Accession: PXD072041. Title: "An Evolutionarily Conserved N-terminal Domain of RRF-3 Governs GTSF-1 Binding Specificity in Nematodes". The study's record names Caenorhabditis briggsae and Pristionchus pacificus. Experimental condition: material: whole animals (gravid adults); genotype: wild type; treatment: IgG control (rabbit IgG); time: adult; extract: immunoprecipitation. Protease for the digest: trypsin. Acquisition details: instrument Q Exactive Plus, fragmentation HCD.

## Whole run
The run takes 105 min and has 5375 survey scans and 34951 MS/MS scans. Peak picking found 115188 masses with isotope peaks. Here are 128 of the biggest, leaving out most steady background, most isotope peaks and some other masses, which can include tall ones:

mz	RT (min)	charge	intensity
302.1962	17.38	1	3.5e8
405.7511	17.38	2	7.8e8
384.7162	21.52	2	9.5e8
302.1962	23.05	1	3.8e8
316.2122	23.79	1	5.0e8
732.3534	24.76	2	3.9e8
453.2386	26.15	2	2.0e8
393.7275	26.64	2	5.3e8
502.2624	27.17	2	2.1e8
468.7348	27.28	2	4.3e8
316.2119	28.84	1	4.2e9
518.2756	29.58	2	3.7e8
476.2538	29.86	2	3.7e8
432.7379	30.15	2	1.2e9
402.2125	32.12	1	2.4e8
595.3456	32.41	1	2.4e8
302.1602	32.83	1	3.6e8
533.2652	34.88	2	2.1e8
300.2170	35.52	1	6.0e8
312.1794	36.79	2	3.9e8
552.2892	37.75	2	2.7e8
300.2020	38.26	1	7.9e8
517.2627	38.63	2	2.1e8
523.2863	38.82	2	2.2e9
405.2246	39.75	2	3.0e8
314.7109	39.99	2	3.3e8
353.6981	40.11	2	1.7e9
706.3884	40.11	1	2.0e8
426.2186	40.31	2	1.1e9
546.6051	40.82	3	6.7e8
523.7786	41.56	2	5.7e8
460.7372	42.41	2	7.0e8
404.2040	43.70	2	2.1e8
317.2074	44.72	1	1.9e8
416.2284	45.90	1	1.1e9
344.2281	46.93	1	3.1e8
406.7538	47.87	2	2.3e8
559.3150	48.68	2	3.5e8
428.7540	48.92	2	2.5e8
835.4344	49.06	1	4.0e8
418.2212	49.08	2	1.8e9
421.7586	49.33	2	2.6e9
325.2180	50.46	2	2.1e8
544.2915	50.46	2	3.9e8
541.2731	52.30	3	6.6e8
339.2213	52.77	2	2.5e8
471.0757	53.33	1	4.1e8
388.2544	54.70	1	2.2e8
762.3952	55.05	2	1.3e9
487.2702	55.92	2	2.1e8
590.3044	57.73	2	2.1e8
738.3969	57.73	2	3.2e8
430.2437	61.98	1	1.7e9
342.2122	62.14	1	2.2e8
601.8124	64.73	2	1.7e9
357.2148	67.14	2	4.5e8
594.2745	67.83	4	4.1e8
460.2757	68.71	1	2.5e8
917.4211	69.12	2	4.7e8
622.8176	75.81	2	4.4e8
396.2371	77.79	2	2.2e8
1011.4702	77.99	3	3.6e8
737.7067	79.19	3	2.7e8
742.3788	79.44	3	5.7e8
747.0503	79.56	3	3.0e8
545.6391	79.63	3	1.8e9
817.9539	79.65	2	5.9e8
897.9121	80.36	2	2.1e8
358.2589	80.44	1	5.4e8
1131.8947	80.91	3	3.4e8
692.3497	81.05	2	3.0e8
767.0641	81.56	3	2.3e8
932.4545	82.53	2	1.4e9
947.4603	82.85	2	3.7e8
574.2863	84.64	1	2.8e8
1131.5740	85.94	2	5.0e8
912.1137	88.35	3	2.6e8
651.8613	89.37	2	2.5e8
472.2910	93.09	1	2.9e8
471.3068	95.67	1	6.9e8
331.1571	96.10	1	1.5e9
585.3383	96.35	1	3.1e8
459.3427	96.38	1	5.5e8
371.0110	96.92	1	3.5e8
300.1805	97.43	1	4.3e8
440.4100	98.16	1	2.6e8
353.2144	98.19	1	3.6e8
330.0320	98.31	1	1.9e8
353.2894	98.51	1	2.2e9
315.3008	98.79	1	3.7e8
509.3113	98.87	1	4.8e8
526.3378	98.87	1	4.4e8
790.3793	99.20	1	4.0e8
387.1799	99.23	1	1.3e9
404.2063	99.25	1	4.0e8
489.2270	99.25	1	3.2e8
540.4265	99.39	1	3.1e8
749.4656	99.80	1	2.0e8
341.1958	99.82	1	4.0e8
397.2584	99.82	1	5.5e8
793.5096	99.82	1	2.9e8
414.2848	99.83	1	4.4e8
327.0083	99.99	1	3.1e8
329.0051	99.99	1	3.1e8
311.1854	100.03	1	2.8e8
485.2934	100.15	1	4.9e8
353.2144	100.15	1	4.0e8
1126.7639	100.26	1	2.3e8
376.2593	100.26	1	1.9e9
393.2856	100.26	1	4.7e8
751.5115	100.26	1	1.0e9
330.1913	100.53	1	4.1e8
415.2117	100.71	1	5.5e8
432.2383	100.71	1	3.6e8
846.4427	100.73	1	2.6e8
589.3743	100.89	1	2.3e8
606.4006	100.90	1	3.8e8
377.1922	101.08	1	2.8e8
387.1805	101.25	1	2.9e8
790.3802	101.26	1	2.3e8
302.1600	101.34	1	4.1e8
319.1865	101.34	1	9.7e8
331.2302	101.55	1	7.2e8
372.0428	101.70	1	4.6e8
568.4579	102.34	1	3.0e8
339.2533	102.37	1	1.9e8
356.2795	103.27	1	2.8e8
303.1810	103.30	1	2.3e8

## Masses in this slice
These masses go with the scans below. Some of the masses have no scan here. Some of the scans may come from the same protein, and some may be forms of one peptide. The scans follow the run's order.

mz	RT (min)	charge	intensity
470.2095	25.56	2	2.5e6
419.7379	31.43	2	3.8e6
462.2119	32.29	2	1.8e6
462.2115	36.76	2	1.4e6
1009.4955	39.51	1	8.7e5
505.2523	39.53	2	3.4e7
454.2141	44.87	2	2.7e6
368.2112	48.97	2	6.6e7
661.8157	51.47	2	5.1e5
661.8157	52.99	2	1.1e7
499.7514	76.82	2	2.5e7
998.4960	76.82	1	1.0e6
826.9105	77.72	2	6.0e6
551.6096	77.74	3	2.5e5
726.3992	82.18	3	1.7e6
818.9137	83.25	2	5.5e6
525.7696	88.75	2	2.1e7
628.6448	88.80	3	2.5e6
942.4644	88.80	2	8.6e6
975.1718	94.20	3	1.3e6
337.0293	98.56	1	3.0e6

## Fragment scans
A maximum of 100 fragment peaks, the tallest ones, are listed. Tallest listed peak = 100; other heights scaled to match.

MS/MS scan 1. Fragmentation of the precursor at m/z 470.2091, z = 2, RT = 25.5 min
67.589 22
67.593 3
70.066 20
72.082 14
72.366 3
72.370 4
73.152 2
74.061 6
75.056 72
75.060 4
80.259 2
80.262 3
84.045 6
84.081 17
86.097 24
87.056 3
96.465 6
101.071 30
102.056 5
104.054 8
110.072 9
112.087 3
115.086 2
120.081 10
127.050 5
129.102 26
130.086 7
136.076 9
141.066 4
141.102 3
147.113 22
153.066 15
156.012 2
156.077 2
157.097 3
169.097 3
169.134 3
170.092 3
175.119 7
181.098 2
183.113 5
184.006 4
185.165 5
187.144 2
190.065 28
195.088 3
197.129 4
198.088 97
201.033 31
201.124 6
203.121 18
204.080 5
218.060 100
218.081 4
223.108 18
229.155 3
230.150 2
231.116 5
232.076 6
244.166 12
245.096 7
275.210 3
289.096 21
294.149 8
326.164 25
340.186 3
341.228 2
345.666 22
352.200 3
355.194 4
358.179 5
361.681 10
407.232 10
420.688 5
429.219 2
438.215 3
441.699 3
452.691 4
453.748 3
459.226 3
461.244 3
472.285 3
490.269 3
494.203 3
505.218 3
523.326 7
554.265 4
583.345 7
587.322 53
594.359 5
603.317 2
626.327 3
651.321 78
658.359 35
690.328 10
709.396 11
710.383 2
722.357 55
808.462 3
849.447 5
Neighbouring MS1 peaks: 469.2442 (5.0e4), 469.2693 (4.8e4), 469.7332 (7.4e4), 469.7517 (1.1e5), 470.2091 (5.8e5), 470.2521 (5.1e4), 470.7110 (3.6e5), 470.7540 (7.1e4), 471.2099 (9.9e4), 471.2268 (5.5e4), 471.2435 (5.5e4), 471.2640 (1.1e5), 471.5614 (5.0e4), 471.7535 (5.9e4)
Match: GC(+57.02)APM(+15.99)IM(+15.99)K, near certain
Fragment matches:
147.113  y1
294.149  y2
407.232  y3
554.265  y4
651.321  y5
326.164  y5 2+
722.357  y6
361.681  y6 2+
441.699  y7 2+
218.060  b2
289.096  b3
129.102  y1-H2O
130.086  y1-NH3
230.150  y2-CH4SO
490.269  y4-CH4SO
587.322  y5-CH4SO
658.359  y6-CH4SO
190.065  a2
358.179  int. PM(+15.99)I
429.219  int. APM(+15.99)I
505.218  int. PM(+15.99)IM(+15.99)
70.066  immonium P
84.081  immonium K-NH3
86.097  immonium L/I
104.054  immonium M

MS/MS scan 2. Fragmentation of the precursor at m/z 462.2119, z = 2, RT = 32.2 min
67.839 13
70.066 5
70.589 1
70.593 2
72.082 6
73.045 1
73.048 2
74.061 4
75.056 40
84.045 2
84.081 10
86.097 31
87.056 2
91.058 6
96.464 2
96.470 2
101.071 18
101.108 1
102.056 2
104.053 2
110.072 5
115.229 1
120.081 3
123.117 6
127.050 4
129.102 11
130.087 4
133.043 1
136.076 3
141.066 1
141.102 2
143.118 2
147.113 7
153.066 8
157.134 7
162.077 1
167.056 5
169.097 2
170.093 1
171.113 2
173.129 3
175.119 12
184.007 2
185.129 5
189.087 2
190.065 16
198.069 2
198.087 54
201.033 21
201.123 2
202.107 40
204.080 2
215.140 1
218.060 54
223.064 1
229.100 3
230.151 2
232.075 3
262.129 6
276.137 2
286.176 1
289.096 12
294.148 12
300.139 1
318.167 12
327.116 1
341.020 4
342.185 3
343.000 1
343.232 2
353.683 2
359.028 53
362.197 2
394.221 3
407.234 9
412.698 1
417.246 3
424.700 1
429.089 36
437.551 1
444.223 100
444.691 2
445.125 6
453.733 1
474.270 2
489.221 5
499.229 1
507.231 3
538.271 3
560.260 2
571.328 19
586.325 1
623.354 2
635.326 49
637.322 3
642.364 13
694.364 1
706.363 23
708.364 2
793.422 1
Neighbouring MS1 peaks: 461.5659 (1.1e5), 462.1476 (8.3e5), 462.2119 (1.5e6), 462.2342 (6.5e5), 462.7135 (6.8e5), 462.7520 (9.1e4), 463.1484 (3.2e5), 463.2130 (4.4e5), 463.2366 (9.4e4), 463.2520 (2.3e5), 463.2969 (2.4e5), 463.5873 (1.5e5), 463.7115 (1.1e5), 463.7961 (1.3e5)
Relative to scan 1, this peptide measures about 15.99 Da lighter. Recurring here: that scan's b2, b3, y1, y2 and y3. Shifted by that mass, divided by the ion's charge: that scan's y4 to 538.271, y5 to 635.326, y5 2+ to 318.167, y6 to 706.363, y6 2+ to 353.683.
Match: GC(+57.02)APMIM(+15.99)K, near certain
Fragment matches:
147.113  y1
294.148  y2
407.234  y3
538.271  y4
635.326  y5
318.167  y5 2+
706.363  y6
353.683  y6 2+
218.060  b2
289.096  b3
129.102  y1-H2O
130.087  y1-NH3
230.151  y2-CH4SO
276.137  y2-H2O
343.232  y3-CH4SO
571.328  y5-CH4SO
642.364  y6-CH4SO
190.065  a2
300.139  int. APM
342.185  int. PMI
489.221  int. PMIM(+15.99)
70.066  immonium P
84.081  immonium K-NH3
86.097  immonium L/I
101.108  immonium K
104.053  immonium M
133.043  immonium C(cam)

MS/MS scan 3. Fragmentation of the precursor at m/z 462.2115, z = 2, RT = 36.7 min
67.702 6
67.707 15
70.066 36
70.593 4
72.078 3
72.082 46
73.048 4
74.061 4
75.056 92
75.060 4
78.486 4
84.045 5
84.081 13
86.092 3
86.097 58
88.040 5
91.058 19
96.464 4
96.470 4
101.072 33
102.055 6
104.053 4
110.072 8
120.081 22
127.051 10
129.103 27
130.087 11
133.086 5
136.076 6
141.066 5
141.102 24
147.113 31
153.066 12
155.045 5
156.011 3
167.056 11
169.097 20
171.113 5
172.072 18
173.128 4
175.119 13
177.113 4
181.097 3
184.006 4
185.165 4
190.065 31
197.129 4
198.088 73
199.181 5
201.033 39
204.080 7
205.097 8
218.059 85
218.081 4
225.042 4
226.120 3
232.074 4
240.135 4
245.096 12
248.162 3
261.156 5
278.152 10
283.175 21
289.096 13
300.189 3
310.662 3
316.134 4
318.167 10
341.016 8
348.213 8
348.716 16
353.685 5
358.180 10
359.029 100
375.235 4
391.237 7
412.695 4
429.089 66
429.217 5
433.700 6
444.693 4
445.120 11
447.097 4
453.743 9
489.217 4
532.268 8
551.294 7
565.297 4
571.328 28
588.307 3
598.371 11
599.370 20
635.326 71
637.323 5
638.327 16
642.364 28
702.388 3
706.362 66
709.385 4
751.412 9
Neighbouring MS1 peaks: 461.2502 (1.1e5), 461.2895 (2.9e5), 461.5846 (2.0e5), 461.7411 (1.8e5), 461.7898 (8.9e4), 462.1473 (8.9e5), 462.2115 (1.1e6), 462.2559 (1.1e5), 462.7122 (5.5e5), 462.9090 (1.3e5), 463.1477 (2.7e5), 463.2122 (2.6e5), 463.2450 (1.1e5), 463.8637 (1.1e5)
Same precursor as scan 2, but 4 min later. A modification may sit on another residue here, which would move the fragments between the two sites. Recurring here: that scan's b2, b3, y1, y5, y5 2+, y6 and y6 2+.
Match: GC(+57.02)APM(+15.99)IMK, near certain
Fragment matches:
147.113  y1
278.152  y2
391.237  y3
635.326  y5
318.167  y5 2+
706.362  y6
353.685  y6 2+
433.700  y7 2+
218.059  b2
289.096  b3
129.103  y1-H2O
130.087  y1-NH3
571.328  y5-CH4SO
642.364  y6-CH4SO
190.065  a2
316.134  int. APM(+15.99)
358.180  int. PM(+15.99)I
429.217  int. APM(+15.99)I
489.217  int. PM(+15.99)IM
70.066  immonium P
84.081  immonium K-NH3
86.097  immonium L/I
104.053  immonium M

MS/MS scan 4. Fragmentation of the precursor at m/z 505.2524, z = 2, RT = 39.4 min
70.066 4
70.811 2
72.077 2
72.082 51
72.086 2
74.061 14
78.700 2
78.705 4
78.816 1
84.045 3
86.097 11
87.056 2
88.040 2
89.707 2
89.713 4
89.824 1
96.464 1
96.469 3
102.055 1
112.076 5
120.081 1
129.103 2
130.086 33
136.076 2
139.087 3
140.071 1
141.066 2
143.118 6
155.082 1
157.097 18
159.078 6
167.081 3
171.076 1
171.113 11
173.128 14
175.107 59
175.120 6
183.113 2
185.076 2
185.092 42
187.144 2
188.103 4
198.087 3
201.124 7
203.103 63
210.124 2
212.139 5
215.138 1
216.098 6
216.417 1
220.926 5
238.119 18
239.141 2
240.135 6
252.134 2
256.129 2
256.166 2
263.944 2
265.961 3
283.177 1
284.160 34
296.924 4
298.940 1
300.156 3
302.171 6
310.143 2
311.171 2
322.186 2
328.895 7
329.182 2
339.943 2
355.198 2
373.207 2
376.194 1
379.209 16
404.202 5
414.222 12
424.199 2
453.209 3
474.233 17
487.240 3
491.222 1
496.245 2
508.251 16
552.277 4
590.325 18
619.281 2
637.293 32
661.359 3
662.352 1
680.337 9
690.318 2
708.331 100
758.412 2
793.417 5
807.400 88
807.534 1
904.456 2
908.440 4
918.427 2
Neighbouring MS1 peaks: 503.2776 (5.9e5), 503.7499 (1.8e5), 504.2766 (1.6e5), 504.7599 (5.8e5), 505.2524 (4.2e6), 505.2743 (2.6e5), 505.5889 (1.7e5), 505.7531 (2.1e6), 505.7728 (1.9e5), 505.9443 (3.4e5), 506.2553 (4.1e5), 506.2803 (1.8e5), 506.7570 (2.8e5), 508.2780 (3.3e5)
Match: TTVAEEGFR, near certain
Fragment matches:
175.120  y1
322.186  y2
379.209  y3
508.251  y4
637.293  y5
708.331  y6
807.400  y7
404.202  y7 2+
908.440  y8
203.103  b2
302.171  b3
373.207  b4
491.222  y4-NH3
619.281  y5-H2O
310.143  y5-H2O 2+
690.318  y6-H2O
185.092  b2-H2O
284.160  b3-H2O
355.198  b4-H2O
74.061  a1
175.107  a2
496.245  precursor-H2O 2+
143.118  int. VA-CO
171.113  int. VA
173.128  int. TV-CO
183.113  int. TV-H2O
201.124  int. TV
300.156  int. VAE
72.082  immonium V
84.045  immonium E-H2O
102.055  immonium E
120.081  immonium F

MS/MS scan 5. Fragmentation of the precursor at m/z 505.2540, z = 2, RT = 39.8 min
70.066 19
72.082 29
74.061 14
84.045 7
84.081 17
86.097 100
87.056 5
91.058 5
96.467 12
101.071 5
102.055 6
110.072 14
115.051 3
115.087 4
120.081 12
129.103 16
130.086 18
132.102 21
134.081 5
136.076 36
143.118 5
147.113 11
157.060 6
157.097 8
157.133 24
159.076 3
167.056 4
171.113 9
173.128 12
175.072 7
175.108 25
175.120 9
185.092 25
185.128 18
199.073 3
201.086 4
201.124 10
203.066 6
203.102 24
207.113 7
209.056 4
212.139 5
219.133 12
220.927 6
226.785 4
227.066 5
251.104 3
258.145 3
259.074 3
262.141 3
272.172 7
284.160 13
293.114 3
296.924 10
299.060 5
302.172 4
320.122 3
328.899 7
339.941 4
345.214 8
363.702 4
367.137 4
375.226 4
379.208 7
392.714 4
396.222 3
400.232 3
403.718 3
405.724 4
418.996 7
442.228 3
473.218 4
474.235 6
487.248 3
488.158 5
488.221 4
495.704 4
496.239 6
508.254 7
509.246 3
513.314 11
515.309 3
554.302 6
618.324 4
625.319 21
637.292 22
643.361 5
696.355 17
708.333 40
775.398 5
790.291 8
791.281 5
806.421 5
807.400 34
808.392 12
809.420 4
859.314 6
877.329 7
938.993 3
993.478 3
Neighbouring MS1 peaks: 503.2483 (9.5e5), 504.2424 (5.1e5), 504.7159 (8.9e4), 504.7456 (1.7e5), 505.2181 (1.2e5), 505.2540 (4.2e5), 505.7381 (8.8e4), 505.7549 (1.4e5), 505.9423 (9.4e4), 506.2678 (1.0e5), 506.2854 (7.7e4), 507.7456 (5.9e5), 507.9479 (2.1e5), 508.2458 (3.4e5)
The same precursor as scan 4 and at about the same time. Shared peaks include scan 4's b2, b3, y1, y3, y4, y5, y6 and y7.
Match: TTVAEEGFR, near certain
Fragment matches:
175.120  y1
379.208  y3
508.254  y4
637.292  y5
708.333  y6
807.400  y7
203.102  b2
302.172  b3
185.092  b2-H2O
284.160  b3-H2O
74.061  a1
175.108  a2
496.239  precursor-H2O 2+
72.082  immonium V
84.045  immonium E-H2O
102.055  immonium E
120.081  immonium F

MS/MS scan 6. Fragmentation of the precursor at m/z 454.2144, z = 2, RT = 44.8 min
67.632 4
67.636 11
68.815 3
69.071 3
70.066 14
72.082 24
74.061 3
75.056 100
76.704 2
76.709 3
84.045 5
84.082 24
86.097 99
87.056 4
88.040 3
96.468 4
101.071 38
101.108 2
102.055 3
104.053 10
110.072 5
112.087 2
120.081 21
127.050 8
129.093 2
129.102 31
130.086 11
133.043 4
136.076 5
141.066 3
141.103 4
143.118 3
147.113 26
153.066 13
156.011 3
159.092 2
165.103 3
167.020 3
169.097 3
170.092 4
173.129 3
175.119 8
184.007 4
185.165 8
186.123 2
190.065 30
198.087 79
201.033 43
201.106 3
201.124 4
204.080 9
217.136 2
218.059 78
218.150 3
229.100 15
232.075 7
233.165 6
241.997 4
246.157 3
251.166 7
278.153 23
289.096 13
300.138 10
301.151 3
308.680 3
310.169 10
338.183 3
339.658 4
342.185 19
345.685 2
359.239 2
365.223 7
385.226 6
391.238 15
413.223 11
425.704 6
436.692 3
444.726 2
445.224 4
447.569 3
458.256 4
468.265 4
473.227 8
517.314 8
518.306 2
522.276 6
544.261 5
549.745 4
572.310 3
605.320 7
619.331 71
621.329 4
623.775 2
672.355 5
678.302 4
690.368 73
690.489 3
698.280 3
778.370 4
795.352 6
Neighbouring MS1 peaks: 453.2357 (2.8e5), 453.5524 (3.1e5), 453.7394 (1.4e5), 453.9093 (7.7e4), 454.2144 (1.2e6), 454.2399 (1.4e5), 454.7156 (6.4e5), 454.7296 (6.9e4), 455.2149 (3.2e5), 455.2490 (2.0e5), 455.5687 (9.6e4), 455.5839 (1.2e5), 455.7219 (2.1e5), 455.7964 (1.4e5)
Compared with scan 3, the neutral mass is about 15.99 Da lighter. Recurring here: that scan's b2, b3, y1, y2 and y3. Moved by the same mass, divided by the ion's charge: that scan's y5 to 619.331, y5 2+ to 310.169, y6 to 690.368, y6 2+ to 345.685, y7 2+ to 425.704.
Match: GC(+57.02)APMIMK, near certain
Fragment matches:
147.113  y1
278.153  y2
391.238  y3
522.276  y4
619.331  y5
310.169  y5 2+
690.368  y6
345.685  y6 2+
425.704  y7 2+
218.059  b2
289.096  b3
129.102  y1-H2O
130.086  y1-NH3
190.065  a2
141.103  int. AP-CO
169.097  int. AP
201.106  int. PM-CO
204.080  int. C(+57.02)A-CO
229.100  int. PM
232.075  int. C(+57.02)A
300.138  int. APM
342.185  int. PMI
413.223  int. APMI
473.227  int. PMIM
70.066  immonium P
84.082  immonium K-NH3
86.097  immonium L/I
101.108  immonium K
104.053  immonium M
133.043  immonium C(cam)

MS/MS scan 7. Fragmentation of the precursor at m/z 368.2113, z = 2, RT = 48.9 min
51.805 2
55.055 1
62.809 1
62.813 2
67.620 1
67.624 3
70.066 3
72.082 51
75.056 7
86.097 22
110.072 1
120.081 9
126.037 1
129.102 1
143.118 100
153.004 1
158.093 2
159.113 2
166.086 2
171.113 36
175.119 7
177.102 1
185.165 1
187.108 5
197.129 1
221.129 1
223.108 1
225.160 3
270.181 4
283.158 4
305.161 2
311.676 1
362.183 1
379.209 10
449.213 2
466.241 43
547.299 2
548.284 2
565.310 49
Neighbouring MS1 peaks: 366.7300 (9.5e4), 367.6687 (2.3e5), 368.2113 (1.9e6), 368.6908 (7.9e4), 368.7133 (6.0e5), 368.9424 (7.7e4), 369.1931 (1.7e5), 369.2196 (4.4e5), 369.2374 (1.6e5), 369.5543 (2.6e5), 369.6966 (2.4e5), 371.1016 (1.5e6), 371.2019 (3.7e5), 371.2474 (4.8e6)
Match: GIVSGFR, toss-up
Fragment matches:
175.119  y1
379.209  y3
466.241  y4
565.310  y5
283.158  y5 2+
171.113  b2
270.181  b3
158.093  y1-NH3
305.161  y2-NH3
362.183  y3-NH3
449.213  y4-NH3
547.299  y5-H2O
548.284  y5-NH3
143.118  a2
159.113  int. VS-CO
187.108  int. VS
72.082  immonium V
86.097  immonium L/I
120.081  immonium F

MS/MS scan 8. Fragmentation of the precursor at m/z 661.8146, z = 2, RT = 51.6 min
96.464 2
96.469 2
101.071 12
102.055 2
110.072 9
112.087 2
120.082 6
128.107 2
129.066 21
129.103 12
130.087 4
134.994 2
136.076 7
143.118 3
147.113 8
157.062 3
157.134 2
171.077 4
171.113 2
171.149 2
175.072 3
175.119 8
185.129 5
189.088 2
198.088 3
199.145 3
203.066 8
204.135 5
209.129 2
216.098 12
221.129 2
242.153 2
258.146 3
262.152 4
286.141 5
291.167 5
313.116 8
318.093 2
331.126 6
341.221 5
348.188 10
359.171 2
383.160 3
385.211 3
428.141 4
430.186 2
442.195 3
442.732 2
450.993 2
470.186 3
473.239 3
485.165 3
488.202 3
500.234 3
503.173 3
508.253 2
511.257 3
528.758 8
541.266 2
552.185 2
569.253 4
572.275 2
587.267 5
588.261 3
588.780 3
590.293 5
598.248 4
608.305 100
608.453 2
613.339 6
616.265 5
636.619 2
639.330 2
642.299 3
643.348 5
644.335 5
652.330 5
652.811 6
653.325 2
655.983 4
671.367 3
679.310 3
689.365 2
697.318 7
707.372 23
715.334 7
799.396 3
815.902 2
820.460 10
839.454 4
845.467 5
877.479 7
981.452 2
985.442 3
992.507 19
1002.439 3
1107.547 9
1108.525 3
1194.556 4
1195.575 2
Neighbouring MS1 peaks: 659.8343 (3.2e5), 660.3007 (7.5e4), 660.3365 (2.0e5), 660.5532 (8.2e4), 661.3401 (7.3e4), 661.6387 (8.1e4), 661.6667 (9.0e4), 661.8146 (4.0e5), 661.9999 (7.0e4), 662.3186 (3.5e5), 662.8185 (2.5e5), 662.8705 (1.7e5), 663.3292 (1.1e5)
Match: GASDDGLVPYGSGK, near certain
Fragment matches:
147.113  y1
204.135  y2
291.167  y3
348.188  y4
511.257  y5
608.305  y6
707.372  y7
820.460  y8
877.479  y9
992.507  y10
1194.556  y12
129.066  b2
216.098  b3
331.126  b4
503.173  b6
616.265  b7
715.334  b8
129.103  y1-H2O
130.087  y1-NH3
590.293  y6-H2O
689.365  y7-H2O
588.780  y12-H2O 2+
198.088  b3-H2O
313.116  b4-H2O
428.141  b5-H2O
485.165  b6-H2O
598.248  b7-H2O
697.318  b8-H2O
101.071  a2
588.261  a7
652.811  precursor-H2O 2+
143.118  int. GL-CO
171.113  int. GL
175.072  int. SD-CO
203.066  int. SD
286.141  int. DGL
318.093  int. SDD
385.211  int. DGLV
136.076  immonium Y

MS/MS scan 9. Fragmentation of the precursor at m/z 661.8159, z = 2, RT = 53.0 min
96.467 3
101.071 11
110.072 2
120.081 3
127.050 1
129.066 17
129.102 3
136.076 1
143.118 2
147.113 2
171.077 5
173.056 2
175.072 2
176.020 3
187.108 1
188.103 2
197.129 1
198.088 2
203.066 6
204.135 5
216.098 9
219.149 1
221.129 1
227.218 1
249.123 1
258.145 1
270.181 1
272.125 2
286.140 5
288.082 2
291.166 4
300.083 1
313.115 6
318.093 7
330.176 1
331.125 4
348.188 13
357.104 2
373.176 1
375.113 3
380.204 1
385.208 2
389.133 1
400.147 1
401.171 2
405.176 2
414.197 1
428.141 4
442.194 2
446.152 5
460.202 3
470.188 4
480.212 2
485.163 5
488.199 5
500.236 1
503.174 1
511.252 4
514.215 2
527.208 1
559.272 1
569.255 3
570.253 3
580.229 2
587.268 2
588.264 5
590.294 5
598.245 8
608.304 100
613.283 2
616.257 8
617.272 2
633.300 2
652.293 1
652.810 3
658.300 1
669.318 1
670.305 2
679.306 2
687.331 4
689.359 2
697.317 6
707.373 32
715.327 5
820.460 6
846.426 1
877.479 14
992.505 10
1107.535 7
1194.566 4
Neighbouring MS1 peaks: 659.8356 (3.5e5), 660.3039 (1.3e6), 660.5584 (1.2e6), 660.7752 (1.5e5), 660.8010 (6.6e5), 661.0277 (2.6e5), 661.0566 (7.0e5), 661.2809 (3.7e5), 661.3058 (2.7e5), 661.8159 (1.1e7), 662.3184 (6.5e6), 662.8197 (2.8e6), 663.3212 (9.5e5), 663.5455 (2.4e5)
Same precursor as scan 8. Recurring here: scan 8's y4, y5, y6, y7, y8, y9, y10 and y12.
Match: GASDDGLVPYGSGK, near certain
Fragment matches:
147.113  y1
204.135  y2
291.166  y3
348.188  y4
511.252  y5
608.304  y6
707.373  y7
820.460  y8
877.479  y9
992.505  y10
1107.535  y11
1194.566  y12
633.300  y13 2+
129.066  b2
216.098  b3
331.125  b4
446.152  b5
503.174  b6
616.257  b7
715.327  b8
129.102  y1-H2O
187.108  y2-NH3
330.176  y4-H2O
590.294  y6-H2O
689.359  y7-H2O
198.088  b3-H2O
313.115  b4-H2O
428.141  b5-H2O
485.163  b6-H2O
598.245  b7-H2O
697.317  b8-H2O
101.071  a2
188.103  a3
588.264  a7
687.331  a8
652.810  precursor-H2O 2+
173.056  int. DG
175.072  int. SD-CO
197.129  int. VP
203.066  int. SD
270.181  int. GLV
286.140  int. DGL
288.082  int. DDG
300.083  int. SDD-H2O
318.093  int. SDD
375.113  int. SDDG
385.208  int. DGLV
389.133  int. ASDD
405.176  int. PYGS
136.076  immonium Y

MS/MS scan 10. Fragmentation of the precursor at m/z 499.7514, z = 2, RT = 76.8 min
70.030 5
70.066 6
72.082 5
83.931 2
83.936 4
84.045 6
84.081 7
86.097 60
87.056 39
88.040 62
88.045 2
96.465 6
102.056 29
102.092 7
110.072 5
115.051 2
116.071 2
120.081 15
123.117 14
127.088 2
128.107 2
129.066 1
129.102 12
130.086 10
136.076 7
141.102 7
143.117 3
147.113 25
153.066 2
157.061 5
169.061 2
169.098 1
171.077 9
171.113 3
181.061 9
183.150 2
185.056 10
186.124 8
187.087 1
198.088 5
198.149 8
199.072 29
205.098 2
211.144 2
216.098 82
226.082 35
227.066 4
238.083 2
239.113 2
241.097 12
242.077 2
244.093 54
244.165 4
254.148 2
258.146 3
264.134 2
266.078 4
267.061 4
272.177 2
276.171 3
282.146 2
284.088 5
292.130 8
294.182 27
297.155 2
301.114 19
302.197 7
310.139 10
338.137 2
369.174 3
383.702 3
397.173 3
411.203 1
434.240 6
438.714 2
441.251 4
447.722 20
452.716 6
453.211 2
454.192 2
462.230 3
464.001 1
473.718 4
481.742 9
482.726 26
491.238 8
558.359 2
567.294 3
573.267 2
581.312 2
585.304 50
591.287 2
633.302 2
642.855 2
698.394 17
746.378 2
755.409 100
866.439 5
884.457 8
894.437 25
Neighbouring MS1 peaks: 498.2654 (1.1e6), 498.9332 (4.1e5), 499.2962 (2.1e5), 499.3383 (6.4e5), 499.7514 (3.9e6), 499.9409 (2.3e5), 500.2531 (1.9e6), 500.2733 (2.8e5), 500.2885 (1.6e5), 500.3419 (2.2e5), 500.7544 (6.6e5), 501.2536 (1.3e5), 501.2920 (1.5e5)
Match: NEGLSGFFK, near certain
Fragment matches:
147.113  y1
294.182  y2
441.251  y3
585.304  y5
698.394  y6
755.409  y7
884.457  y8
244.093  b2
301.114  b3
129.102  y1-H2O
130.086  y1-NH3
276.171  y2-H2O
567.294  y5-H2O
866.439  y8-H2O
226.082  b2-H2O
227.066  b2-NH3
284.088  b3-NH3
397.173  b4-NH3
87.056  a1
216.098  a2
491.238  precursor-NH3 2+
143.117  int. GL-CO
171.113  int. GL
205.098  int. GF
258.146  int. GLS
292.130  int. SGF
84.045  immonium E-H2O
84.081  immonium K-NH3
86.097  immonium L/I
102.056  immonium E
120.081  immonium F

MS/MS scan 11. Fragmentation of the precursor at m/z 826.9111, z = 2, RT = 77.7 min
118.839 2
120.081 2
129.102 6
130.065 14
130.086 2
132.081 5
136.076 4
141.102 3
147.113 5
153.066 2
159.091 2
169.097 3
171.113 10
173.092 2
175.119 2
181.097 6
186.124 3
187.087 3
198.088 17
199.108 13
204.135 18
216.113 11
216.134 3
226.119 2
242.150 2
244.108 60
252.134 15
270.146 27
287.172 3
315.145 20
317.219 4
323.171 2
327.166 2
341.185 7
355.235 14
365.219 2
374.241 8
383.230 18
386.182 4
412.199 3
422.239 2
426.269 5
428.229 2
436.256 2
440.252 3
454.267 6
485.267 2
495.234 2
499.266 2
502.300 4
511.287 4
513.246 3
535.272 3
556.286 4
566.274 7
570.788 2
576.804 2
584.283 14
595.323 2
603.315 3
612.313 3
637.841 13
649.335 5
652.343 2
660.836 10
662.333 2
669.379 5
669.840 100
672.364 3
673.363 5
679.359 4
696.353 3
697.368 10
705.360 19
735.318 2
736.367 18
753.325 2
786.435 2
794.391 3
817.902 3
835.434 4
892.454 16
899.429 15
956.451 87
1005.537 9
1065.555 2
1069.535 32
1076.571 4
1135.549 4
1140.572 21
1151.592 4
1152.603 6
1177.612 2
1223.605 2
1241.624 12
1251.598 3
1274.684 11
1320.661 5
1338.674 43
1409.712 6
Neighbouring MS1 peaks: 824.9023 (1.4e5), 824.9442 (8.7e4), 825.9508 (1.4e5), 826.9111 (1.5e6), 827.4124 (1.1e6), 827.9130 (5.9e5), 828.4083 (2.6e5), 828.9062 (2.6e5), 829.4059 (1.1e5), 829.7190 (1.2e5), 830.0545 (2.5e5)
Match: GWAPTAIGYSM(+15.99)QGLGK, near certain
Fragment matches:
147.113  y1
204.135  y2
317.219  y3
374.241  y4
502.300  y5
649.335  y6
736.367  y7
899.429  y8
956.451  y9
1069.535  y10
535.272  y10 2+
1140.572  y11
570.788  y11 2+
1241.624  y12
1338.674  y13
669.840  y13 2+
1409.712  y14
705.360  y14 2+
244.108  b2
315.145  b3
412.199  b4
513.246  b5
584.283  b6
697.368  b7
129.102  y1-H2O
130.086  y1-NH3
186.124  y2-H2O
672.364  y7-CH4SO
835.434  y8-CH4SO
892.454  y9-CH4SO
1005.537  y10-CH4SO
1076.571  y11-CH4SO
1223.605  y12-H2O
612.313  y12-H2O 2+
1274.684  y13-CH4SO
1320.661  y13-H2O
637.841  y13-CH4SO 2+
660.836  y13-H2O 2+
673.363  y14-CH4SO 2+
696.353  y14-H2O 2+
495.234  b5-H2O
566.274  b6-H2O
679.359  b7-H2O
216.113  a2
556.286  a6
817.902  precursor-H2O 2+
141.102  int. AP-CO
169.097  int. AP
171.113  int. IG
173.092  int. TA
181.097  int. PT-H2O
199.108  int. PT
242.150  int. AIG
252.134  int. APT-H2O
270.146  int. APT
341.185  int. APTA
383.230  int. PTAI
440.252  int. PTAIG
603.315  int. PTAIGY
136.076  immonium Y
159.091  immonium W

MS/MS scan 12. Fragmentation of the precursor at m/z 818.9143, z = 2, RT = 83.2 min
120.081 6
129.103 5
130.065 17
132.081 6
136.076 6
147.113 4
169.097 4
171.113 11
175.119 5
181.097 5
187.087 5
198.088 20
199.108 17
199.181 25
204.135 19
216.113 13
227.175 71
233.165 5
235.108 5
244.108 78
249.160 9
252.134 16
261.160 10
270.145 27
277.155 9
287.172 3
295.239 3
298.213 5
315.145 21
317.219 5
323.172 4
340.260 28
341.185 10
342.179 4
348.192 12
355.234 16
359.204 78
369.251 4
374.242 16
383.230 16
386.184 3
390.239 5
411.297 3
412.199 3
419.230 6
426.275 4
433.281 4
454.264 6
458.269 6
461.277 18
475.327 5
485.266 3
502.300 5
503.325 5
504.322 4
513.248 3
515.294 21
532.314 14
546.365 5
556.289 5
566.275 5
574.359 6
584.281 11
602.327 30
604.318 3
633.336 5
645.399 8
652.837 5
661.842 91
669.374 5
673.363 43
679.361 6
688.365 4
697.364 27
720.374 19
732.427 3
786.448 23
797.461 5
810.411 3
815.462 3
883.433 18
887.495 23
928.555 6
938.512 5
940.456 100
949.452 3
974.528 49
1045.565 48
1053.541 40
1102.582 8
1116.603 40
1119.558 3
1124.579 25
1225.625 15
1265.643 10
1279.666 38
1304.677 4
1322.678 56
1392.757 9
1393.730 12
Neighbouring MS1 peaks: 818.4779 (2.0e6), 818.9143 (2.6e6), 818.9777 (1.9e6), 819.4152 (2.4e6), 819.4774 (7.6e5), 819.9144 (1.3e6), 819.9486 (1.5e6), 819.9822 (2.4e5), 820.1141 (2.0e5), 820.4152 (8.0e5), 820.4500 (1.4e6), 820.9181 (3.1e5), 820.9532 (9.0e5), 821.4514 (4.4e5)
Against scan 11, this peptide measures about 15.99 Da lighter. The peaks in common include that scan's b5, b6, b7, y1, y2, y3, y4 and y5. Moved by the same mass: that scan's y6 to 633.336, y7 to 720.374, y8 to 883.433, y9 to 940.456, y10 to 1053.541.
Match: GWAPTAIGYSMQGLGK, near certain
Fragment matches:
147.113  y1
204.135  y2
317.219  y3
374.242  y4
502.300  y5
633.336  y6
720.374  y7
883.433  y8
940.456  y9
1053.541  y10
1124.579  y11
1225.625  y12
1322.678  y13
661.842  y13 2+
1393.730  y14
244.108  b2
315.145  b3
412.199  b4
513.248  b5
584.281  b6
697.364  b7
129.103  y1-H2O
604.318  y12-H2O 2+
1304.677  y13-H2O
652.837  y13-H2O 2+
566.275  b6-H2O
679.361  b7-H2O
216.113  a2
556.289  a6
669.374  a7
252.134  int. APT-H2O
270.145  int. APT
341.185  int. APTA
383.230  int. PTAI
136.076  immonium Y

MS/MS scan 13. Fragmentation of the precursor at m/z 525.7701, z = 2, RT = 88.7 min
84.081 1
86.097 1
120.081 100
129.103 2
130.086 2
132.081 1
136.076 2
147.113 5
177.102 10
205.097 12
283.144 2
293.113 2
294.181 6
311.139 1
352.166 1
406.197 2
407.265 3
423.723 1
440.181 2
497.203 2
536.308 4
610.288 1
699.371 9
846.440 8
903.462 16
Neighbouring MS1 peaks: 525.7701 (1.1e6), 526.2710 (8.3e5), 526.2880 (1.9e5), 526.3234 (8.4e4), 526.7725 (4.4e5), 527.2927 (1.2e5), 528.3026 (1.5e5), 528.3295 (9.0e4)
Match: FGFYELFK, near certain
Fragment matches:
147.113  y1
294.181  y2
407.265  y3
536.308  y4
699.371  y5
846.440  y6
423.723  y6 2+
903.462  y7
205.097  b2
352.166  b3
129.103  y1-H2O
130.086  y1-NH3
177.102  a2
283.144  int. FY-CO
293.113  int. YE
311.139  int. FY
406.197  int. YEL
440.181  int. FYE
497.203  int. GFYE
84.081  immonium K-NH3
86.097  immonium L/I
120.081  immonium F
136.076  immonium Y

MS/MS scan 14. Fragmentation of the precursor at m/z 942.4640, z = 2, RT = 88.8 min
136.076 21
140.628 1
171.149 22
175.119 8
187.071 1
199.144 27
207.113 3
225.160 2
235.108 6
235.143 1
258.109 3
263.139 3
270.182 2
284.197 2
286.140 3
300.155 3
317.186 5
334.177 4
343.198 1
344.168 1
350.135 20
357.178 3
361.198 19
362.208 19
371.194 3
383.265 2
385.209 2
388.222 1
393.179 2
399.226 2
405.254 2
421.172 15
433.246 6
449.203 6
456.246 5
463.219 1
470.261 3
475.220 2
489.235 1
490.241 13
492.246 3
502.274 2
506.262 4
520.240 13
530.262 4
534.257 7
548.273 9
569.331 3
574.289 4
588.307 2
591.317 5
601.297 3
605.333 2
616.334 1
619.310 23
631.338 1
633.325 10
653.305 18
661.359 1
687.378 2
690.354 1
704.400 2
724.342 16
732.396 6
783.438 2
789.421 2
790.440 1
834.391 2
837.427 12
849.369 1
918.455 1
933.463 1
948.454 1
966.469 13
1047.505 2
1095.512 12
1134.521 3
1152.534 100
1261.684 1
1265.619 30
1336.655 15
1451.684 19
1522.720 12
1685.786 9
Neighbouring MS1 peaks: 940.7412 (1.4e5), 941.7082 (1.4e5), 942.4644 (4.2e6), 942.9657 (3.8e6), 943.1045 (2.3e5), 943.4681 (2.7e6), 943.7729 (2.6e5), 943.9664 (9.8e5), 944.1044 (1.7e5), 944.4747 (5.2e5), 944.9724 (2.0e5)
Match: VVYADAIGEELAYEWR, near certain
Fragment matches:
175.119  y1
361.198  y2
490.241  y3
653.305  y4
724.342  y5
837.427  y6
966.469  y7
1095.512  y8
1152.534  y9
1265.619  y10
1336.655  y11
1451.684  y12
1522.720  y13
1685.786  y14
199.144  b2
362.208  b3
433.246  b4
548.273  b5
619.310  b6
732.396  b7
789.421  b8
918.455  b9
1047.505  b10
344.168  y2-NH3
948.454  y7-H2O
1134.521  y9-H2O
834.391  y14-H2O 2+
530.262  b5-H2O
601.297  b6-H2O
171.149  a2
405.254  a4
591.317  a6
704.400  a7
933.463  precursor-H2O 2+
187.071  int. AD
207.113  int. YA-CO
235.108  int. YA
235.143  int. VY-CO
258.109  int. ADA
263.139  int. VY
300.155  int. DAI
334.177  int. VYA
350.135  int. YAD
357.178  int. DAIG
371.194  int. ADAI
421.172  int. YADA
449.203  int. VYAD
136.076  immonium Y

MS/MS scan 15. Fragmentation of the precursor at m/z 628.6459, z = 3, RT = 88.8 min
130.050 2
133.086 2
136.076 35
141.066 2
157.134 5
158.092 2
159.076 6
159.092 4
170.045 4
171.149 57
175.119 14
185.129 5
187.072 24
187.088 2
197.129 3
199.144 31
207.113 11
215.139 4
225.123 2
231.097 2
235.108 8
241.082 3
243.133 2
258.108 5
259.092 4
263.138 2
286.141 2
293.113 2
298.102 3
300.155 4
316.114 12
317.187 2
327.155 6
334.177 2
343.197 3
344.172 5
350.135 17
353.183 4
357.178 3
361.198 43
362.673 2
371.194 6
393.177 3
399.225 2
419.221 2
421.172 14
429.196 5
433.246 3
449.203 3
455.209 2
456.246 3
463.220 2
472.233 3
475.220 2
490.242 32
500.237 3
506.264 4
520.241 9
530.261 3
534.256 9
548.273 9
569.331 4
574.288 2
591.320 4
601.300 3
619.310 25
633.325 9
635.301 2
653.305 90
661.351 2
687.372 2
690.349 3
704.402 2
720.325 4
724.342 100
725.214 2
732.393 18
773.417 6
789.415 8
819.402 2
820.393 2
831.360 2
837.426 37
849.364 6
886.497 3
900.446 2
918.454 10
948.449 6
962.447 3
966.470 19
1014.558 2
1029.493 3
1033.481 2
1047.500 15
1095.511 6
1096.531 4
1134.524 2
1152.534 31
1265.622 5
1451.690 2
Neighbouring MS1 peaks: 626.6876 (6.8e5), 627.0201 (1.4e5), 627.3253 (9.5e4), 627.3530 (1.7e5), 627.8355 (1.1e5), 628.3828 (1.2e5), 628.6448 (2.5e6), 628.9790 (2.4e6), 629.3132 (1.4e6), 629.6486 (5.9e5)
Same neutral mass as scan 14, at another charge and at about the same time. Shared peaks include scan 14's y4, y5, y6, y7, y8, y9, y10 and y12.
Match: VVYADAIGEELAYEWR, near certain
Fragment matches:
175.119  y1
361.198  y2
490.242  y3
653.305  y4
327.155  y4 2+
724.342  y5
362.673  y5 2+
837.426  y6
419.221  y6 2+
966.470  y7
1095.511  y8
1152.534  y9
1265.622  y10
1451.690  y12
199.144  b2
433.246  b4
548.273  b5
619.310  b6
732.393  b7
789.415  b8
918.454  b9
1047.500  b10
158.092  y1-NH3
344.172  y2-NH3
472.233  y3-H2O
635.301  y4-H2O
820.393  y6-NH3
475.220  y7-NH3 2+
1134.524  y9-H2O
530.261  b5-H2O
601.300  b6-H2O
900.446  b9-H2O
1029.493  b10-H2O
171.149  a2
704.402  a7
157.134  int. AI-CO
159.076  int. AD-CO
185.129  int. AI
187.072  int. AD
207.113  int. YA-CO
215.139  int. EL-CO
225.123  int. EL-H2O
231.097  int. EE-CO
235.108  int. YA
241.082  int. EE-H2O
243.133  int. EL
258.108  int. ADA
259.092  int. EE
263.138  int. VY
293.113  int. YE
298.102  int. GEE-H2O
300.155  int. DAI
316.114  int. GEE
334.177  int. VYA
350.135  int. YAD
357.178  int. DAIG
371.194  int. ADAI
421.172  int. YADA
429.196  int. IGEE
449.203  int. VYAD
136.076  immonium Y
159.092  immonium W

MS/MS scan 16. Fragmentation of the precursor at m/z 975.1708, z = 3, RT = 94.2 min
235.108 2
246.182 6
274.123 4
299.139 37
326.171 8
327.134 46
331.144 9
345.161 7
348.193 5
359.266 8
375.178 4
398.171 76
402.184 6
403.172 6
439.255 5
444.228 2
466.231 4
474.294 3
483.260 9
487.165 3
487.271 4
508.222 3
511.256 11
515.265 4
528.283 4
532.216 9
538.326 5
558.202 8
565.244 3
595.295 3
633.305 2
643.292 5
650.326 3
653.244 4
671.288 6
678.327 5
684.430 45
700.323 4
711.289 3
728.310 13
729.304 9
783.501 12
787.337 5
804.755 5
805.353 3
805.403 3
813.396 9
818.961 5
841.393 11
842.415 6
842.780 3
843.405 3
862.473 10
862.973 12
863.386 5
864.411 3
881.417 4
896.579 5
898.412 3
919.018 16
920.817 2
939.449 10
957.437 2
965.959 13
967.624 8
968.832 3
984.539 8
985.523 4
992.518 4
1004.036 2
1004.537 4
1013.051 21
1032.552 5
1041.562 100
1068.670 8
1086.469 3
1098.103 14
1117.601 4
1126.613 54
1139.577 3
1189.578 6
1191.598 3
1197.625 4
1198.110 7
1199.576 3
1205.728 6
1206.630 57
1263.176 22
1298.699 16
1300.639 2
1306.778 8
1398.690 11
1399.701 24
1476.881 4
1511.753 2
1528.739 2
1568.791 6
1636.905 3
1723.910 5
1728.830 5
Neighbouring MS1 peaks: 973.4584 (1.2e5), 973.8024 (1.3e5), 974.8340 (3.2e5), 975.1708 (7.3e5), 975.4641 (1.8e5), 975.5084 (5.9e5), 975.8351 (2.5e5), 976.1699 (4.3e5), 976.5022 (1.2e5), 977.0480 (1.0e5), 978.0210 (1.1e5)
Match: YYALC(+57.02)GIGGMLSC(+57.02)GITHTAIVPLDLVK selected as M+1, near certain
Fragment matches:
246.182  y2
359.266  y3
474.294  y4
684.430  y6
783.501  y7
896.579  y8
967.624  y9
1068.670  y10
1205.728  y11
1306.778  y12
1476.881  y14
1636.905  y15
818.961  y15 2+
862.473  y16 2+
919.018  y17 2+
984.539  y18 2+
1013.051  y19 2+
1041.562  y20 2+
1098.103  y21 2+
1126.613  y22 2+
1206.630  y23 2+
1263.176  y24 2+
1298.699  y25 2+
327.134  b2
398.171  b3
511.256  b4
671.288  b5
728.310  b6
841.393  b7
898.412  b8
1086.469  b10
1004.036  y19-H2O 2+
1004.537  y19-NH3 2+
1032.552  y20-H2O 2+
1117.601  y22-H2O 2+
1197.625  y23-H2O 2+
1198.110  y23-NH3 2+
299.139  a2
483.260  a4
643.292  a5
813.396  a7
968.832  precursor-H2O 3+
235.108  int. YA
274.123  int. LC(+57.02)
326.171  int. PLD
331.144  int. LC(+57.02)G
345.161  int. ALC(+57.02)
348.193  int. YAL
402.184  int. ALC(+57.02)G
439.255  int. PLDL
444.228  int. LC(+57.02)GI
508.222  int. YALC(+57.02)
538.326  int. PLDLV
862.973  y16 2+ isotope

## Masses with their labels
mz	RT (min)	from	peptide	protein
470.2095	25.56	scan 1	GC(+57.02)APM(+15.99)IM(+15.99)K	Mitochondrial carrier protein (A0A8R1V4N9)
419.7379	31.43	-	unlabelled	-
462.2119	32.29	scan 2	GC(+57.02)APMIM(+15.99)K	Mitochondrial carrier protein (A0A8R1V4N9)
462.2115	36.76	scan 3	GC(+57.02)APM(+15.99)IMK	Mitochondrial carrier protein (A0A8R1V4N9)
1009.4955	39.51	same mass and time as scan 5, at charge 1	TTVAEEGFR	Mitochondrial carrier protein (A0A8R1V4N9)
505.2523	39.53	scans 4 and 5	TTVAEEGFR	Mitochondrial carrier protein (A0A8R1V4N9)
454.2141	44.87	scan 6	GC(+57.02)APMIMK	Mitochondrial carrier protein (A0A8R1V4N9)
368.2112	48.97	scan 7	GIVSGFR (uncertain)	Mitochondrial carrier protein (A0A8R1V4N9), if the peptide is right
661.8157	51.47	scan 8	GASDDGLVPYGSGK	Mitochondrial carrier protein (A0A8R1V4N9)
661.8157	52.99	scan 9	GASDDGLVPYGSGK	Mitochondrial carrier protein (A0A8R1V4N9)
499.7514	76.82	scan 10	NEGLSGFFK	Mitochondrial carrier protein (A0A8R1V4N9)
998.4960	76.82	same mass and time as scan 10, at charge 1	NEGLSGFFK	Mitochondrial carrier protein (A0A8R1V4N9)
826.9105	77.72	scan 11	GWAPTAIGYSM(+15.99)QGLGK	Mitochondrial carrier protein (A0A8R1V4N9)
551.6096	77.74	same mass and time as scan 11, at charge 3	GWAPTAIGYSM(+15.99)QGLGK	Mitochondrial carrier protein (A0A8R1V4N9)
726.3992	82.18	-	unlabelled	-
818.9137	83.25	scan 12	GWAPTAIGYSMQGLGK	Mitochondrial carrier protein (A0A8R1V4N9)
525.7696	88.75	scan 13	FGFYELFK	Mitochondrial carrier protein (A0A8R1V4N9)
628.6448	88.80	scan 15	VVYADAIGEELAYEWR	Mitochondrial carrier protein (A0A8R1V4N9)
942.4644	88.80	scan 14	VVYADAIGEELAYEWR	Mitochondrial carrier protein (A0A8R1V4N9)
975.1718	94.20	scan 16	YYALC(+57.02)GIGGMLSC(+57.02)GITHTAIVPLDLVK selected as M+1	Mitochondrial carrier protein (A0A8R1V4N9)
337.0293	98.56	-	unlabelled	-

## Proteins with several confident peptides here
- Scans 1, 2, 3, 4, 5, 6, 8, 9, 10, 11, 12, 13, 14, 15 and 16: 8 peptides of Mitochondrial carrier protein (WBGene00304347, A0A8R1V4N9, Pristionchus pacificus). These scans cover residues 37-77, 96-104, 109-148 and 189-205 of its 352 residues. Scan 7 may belong here too.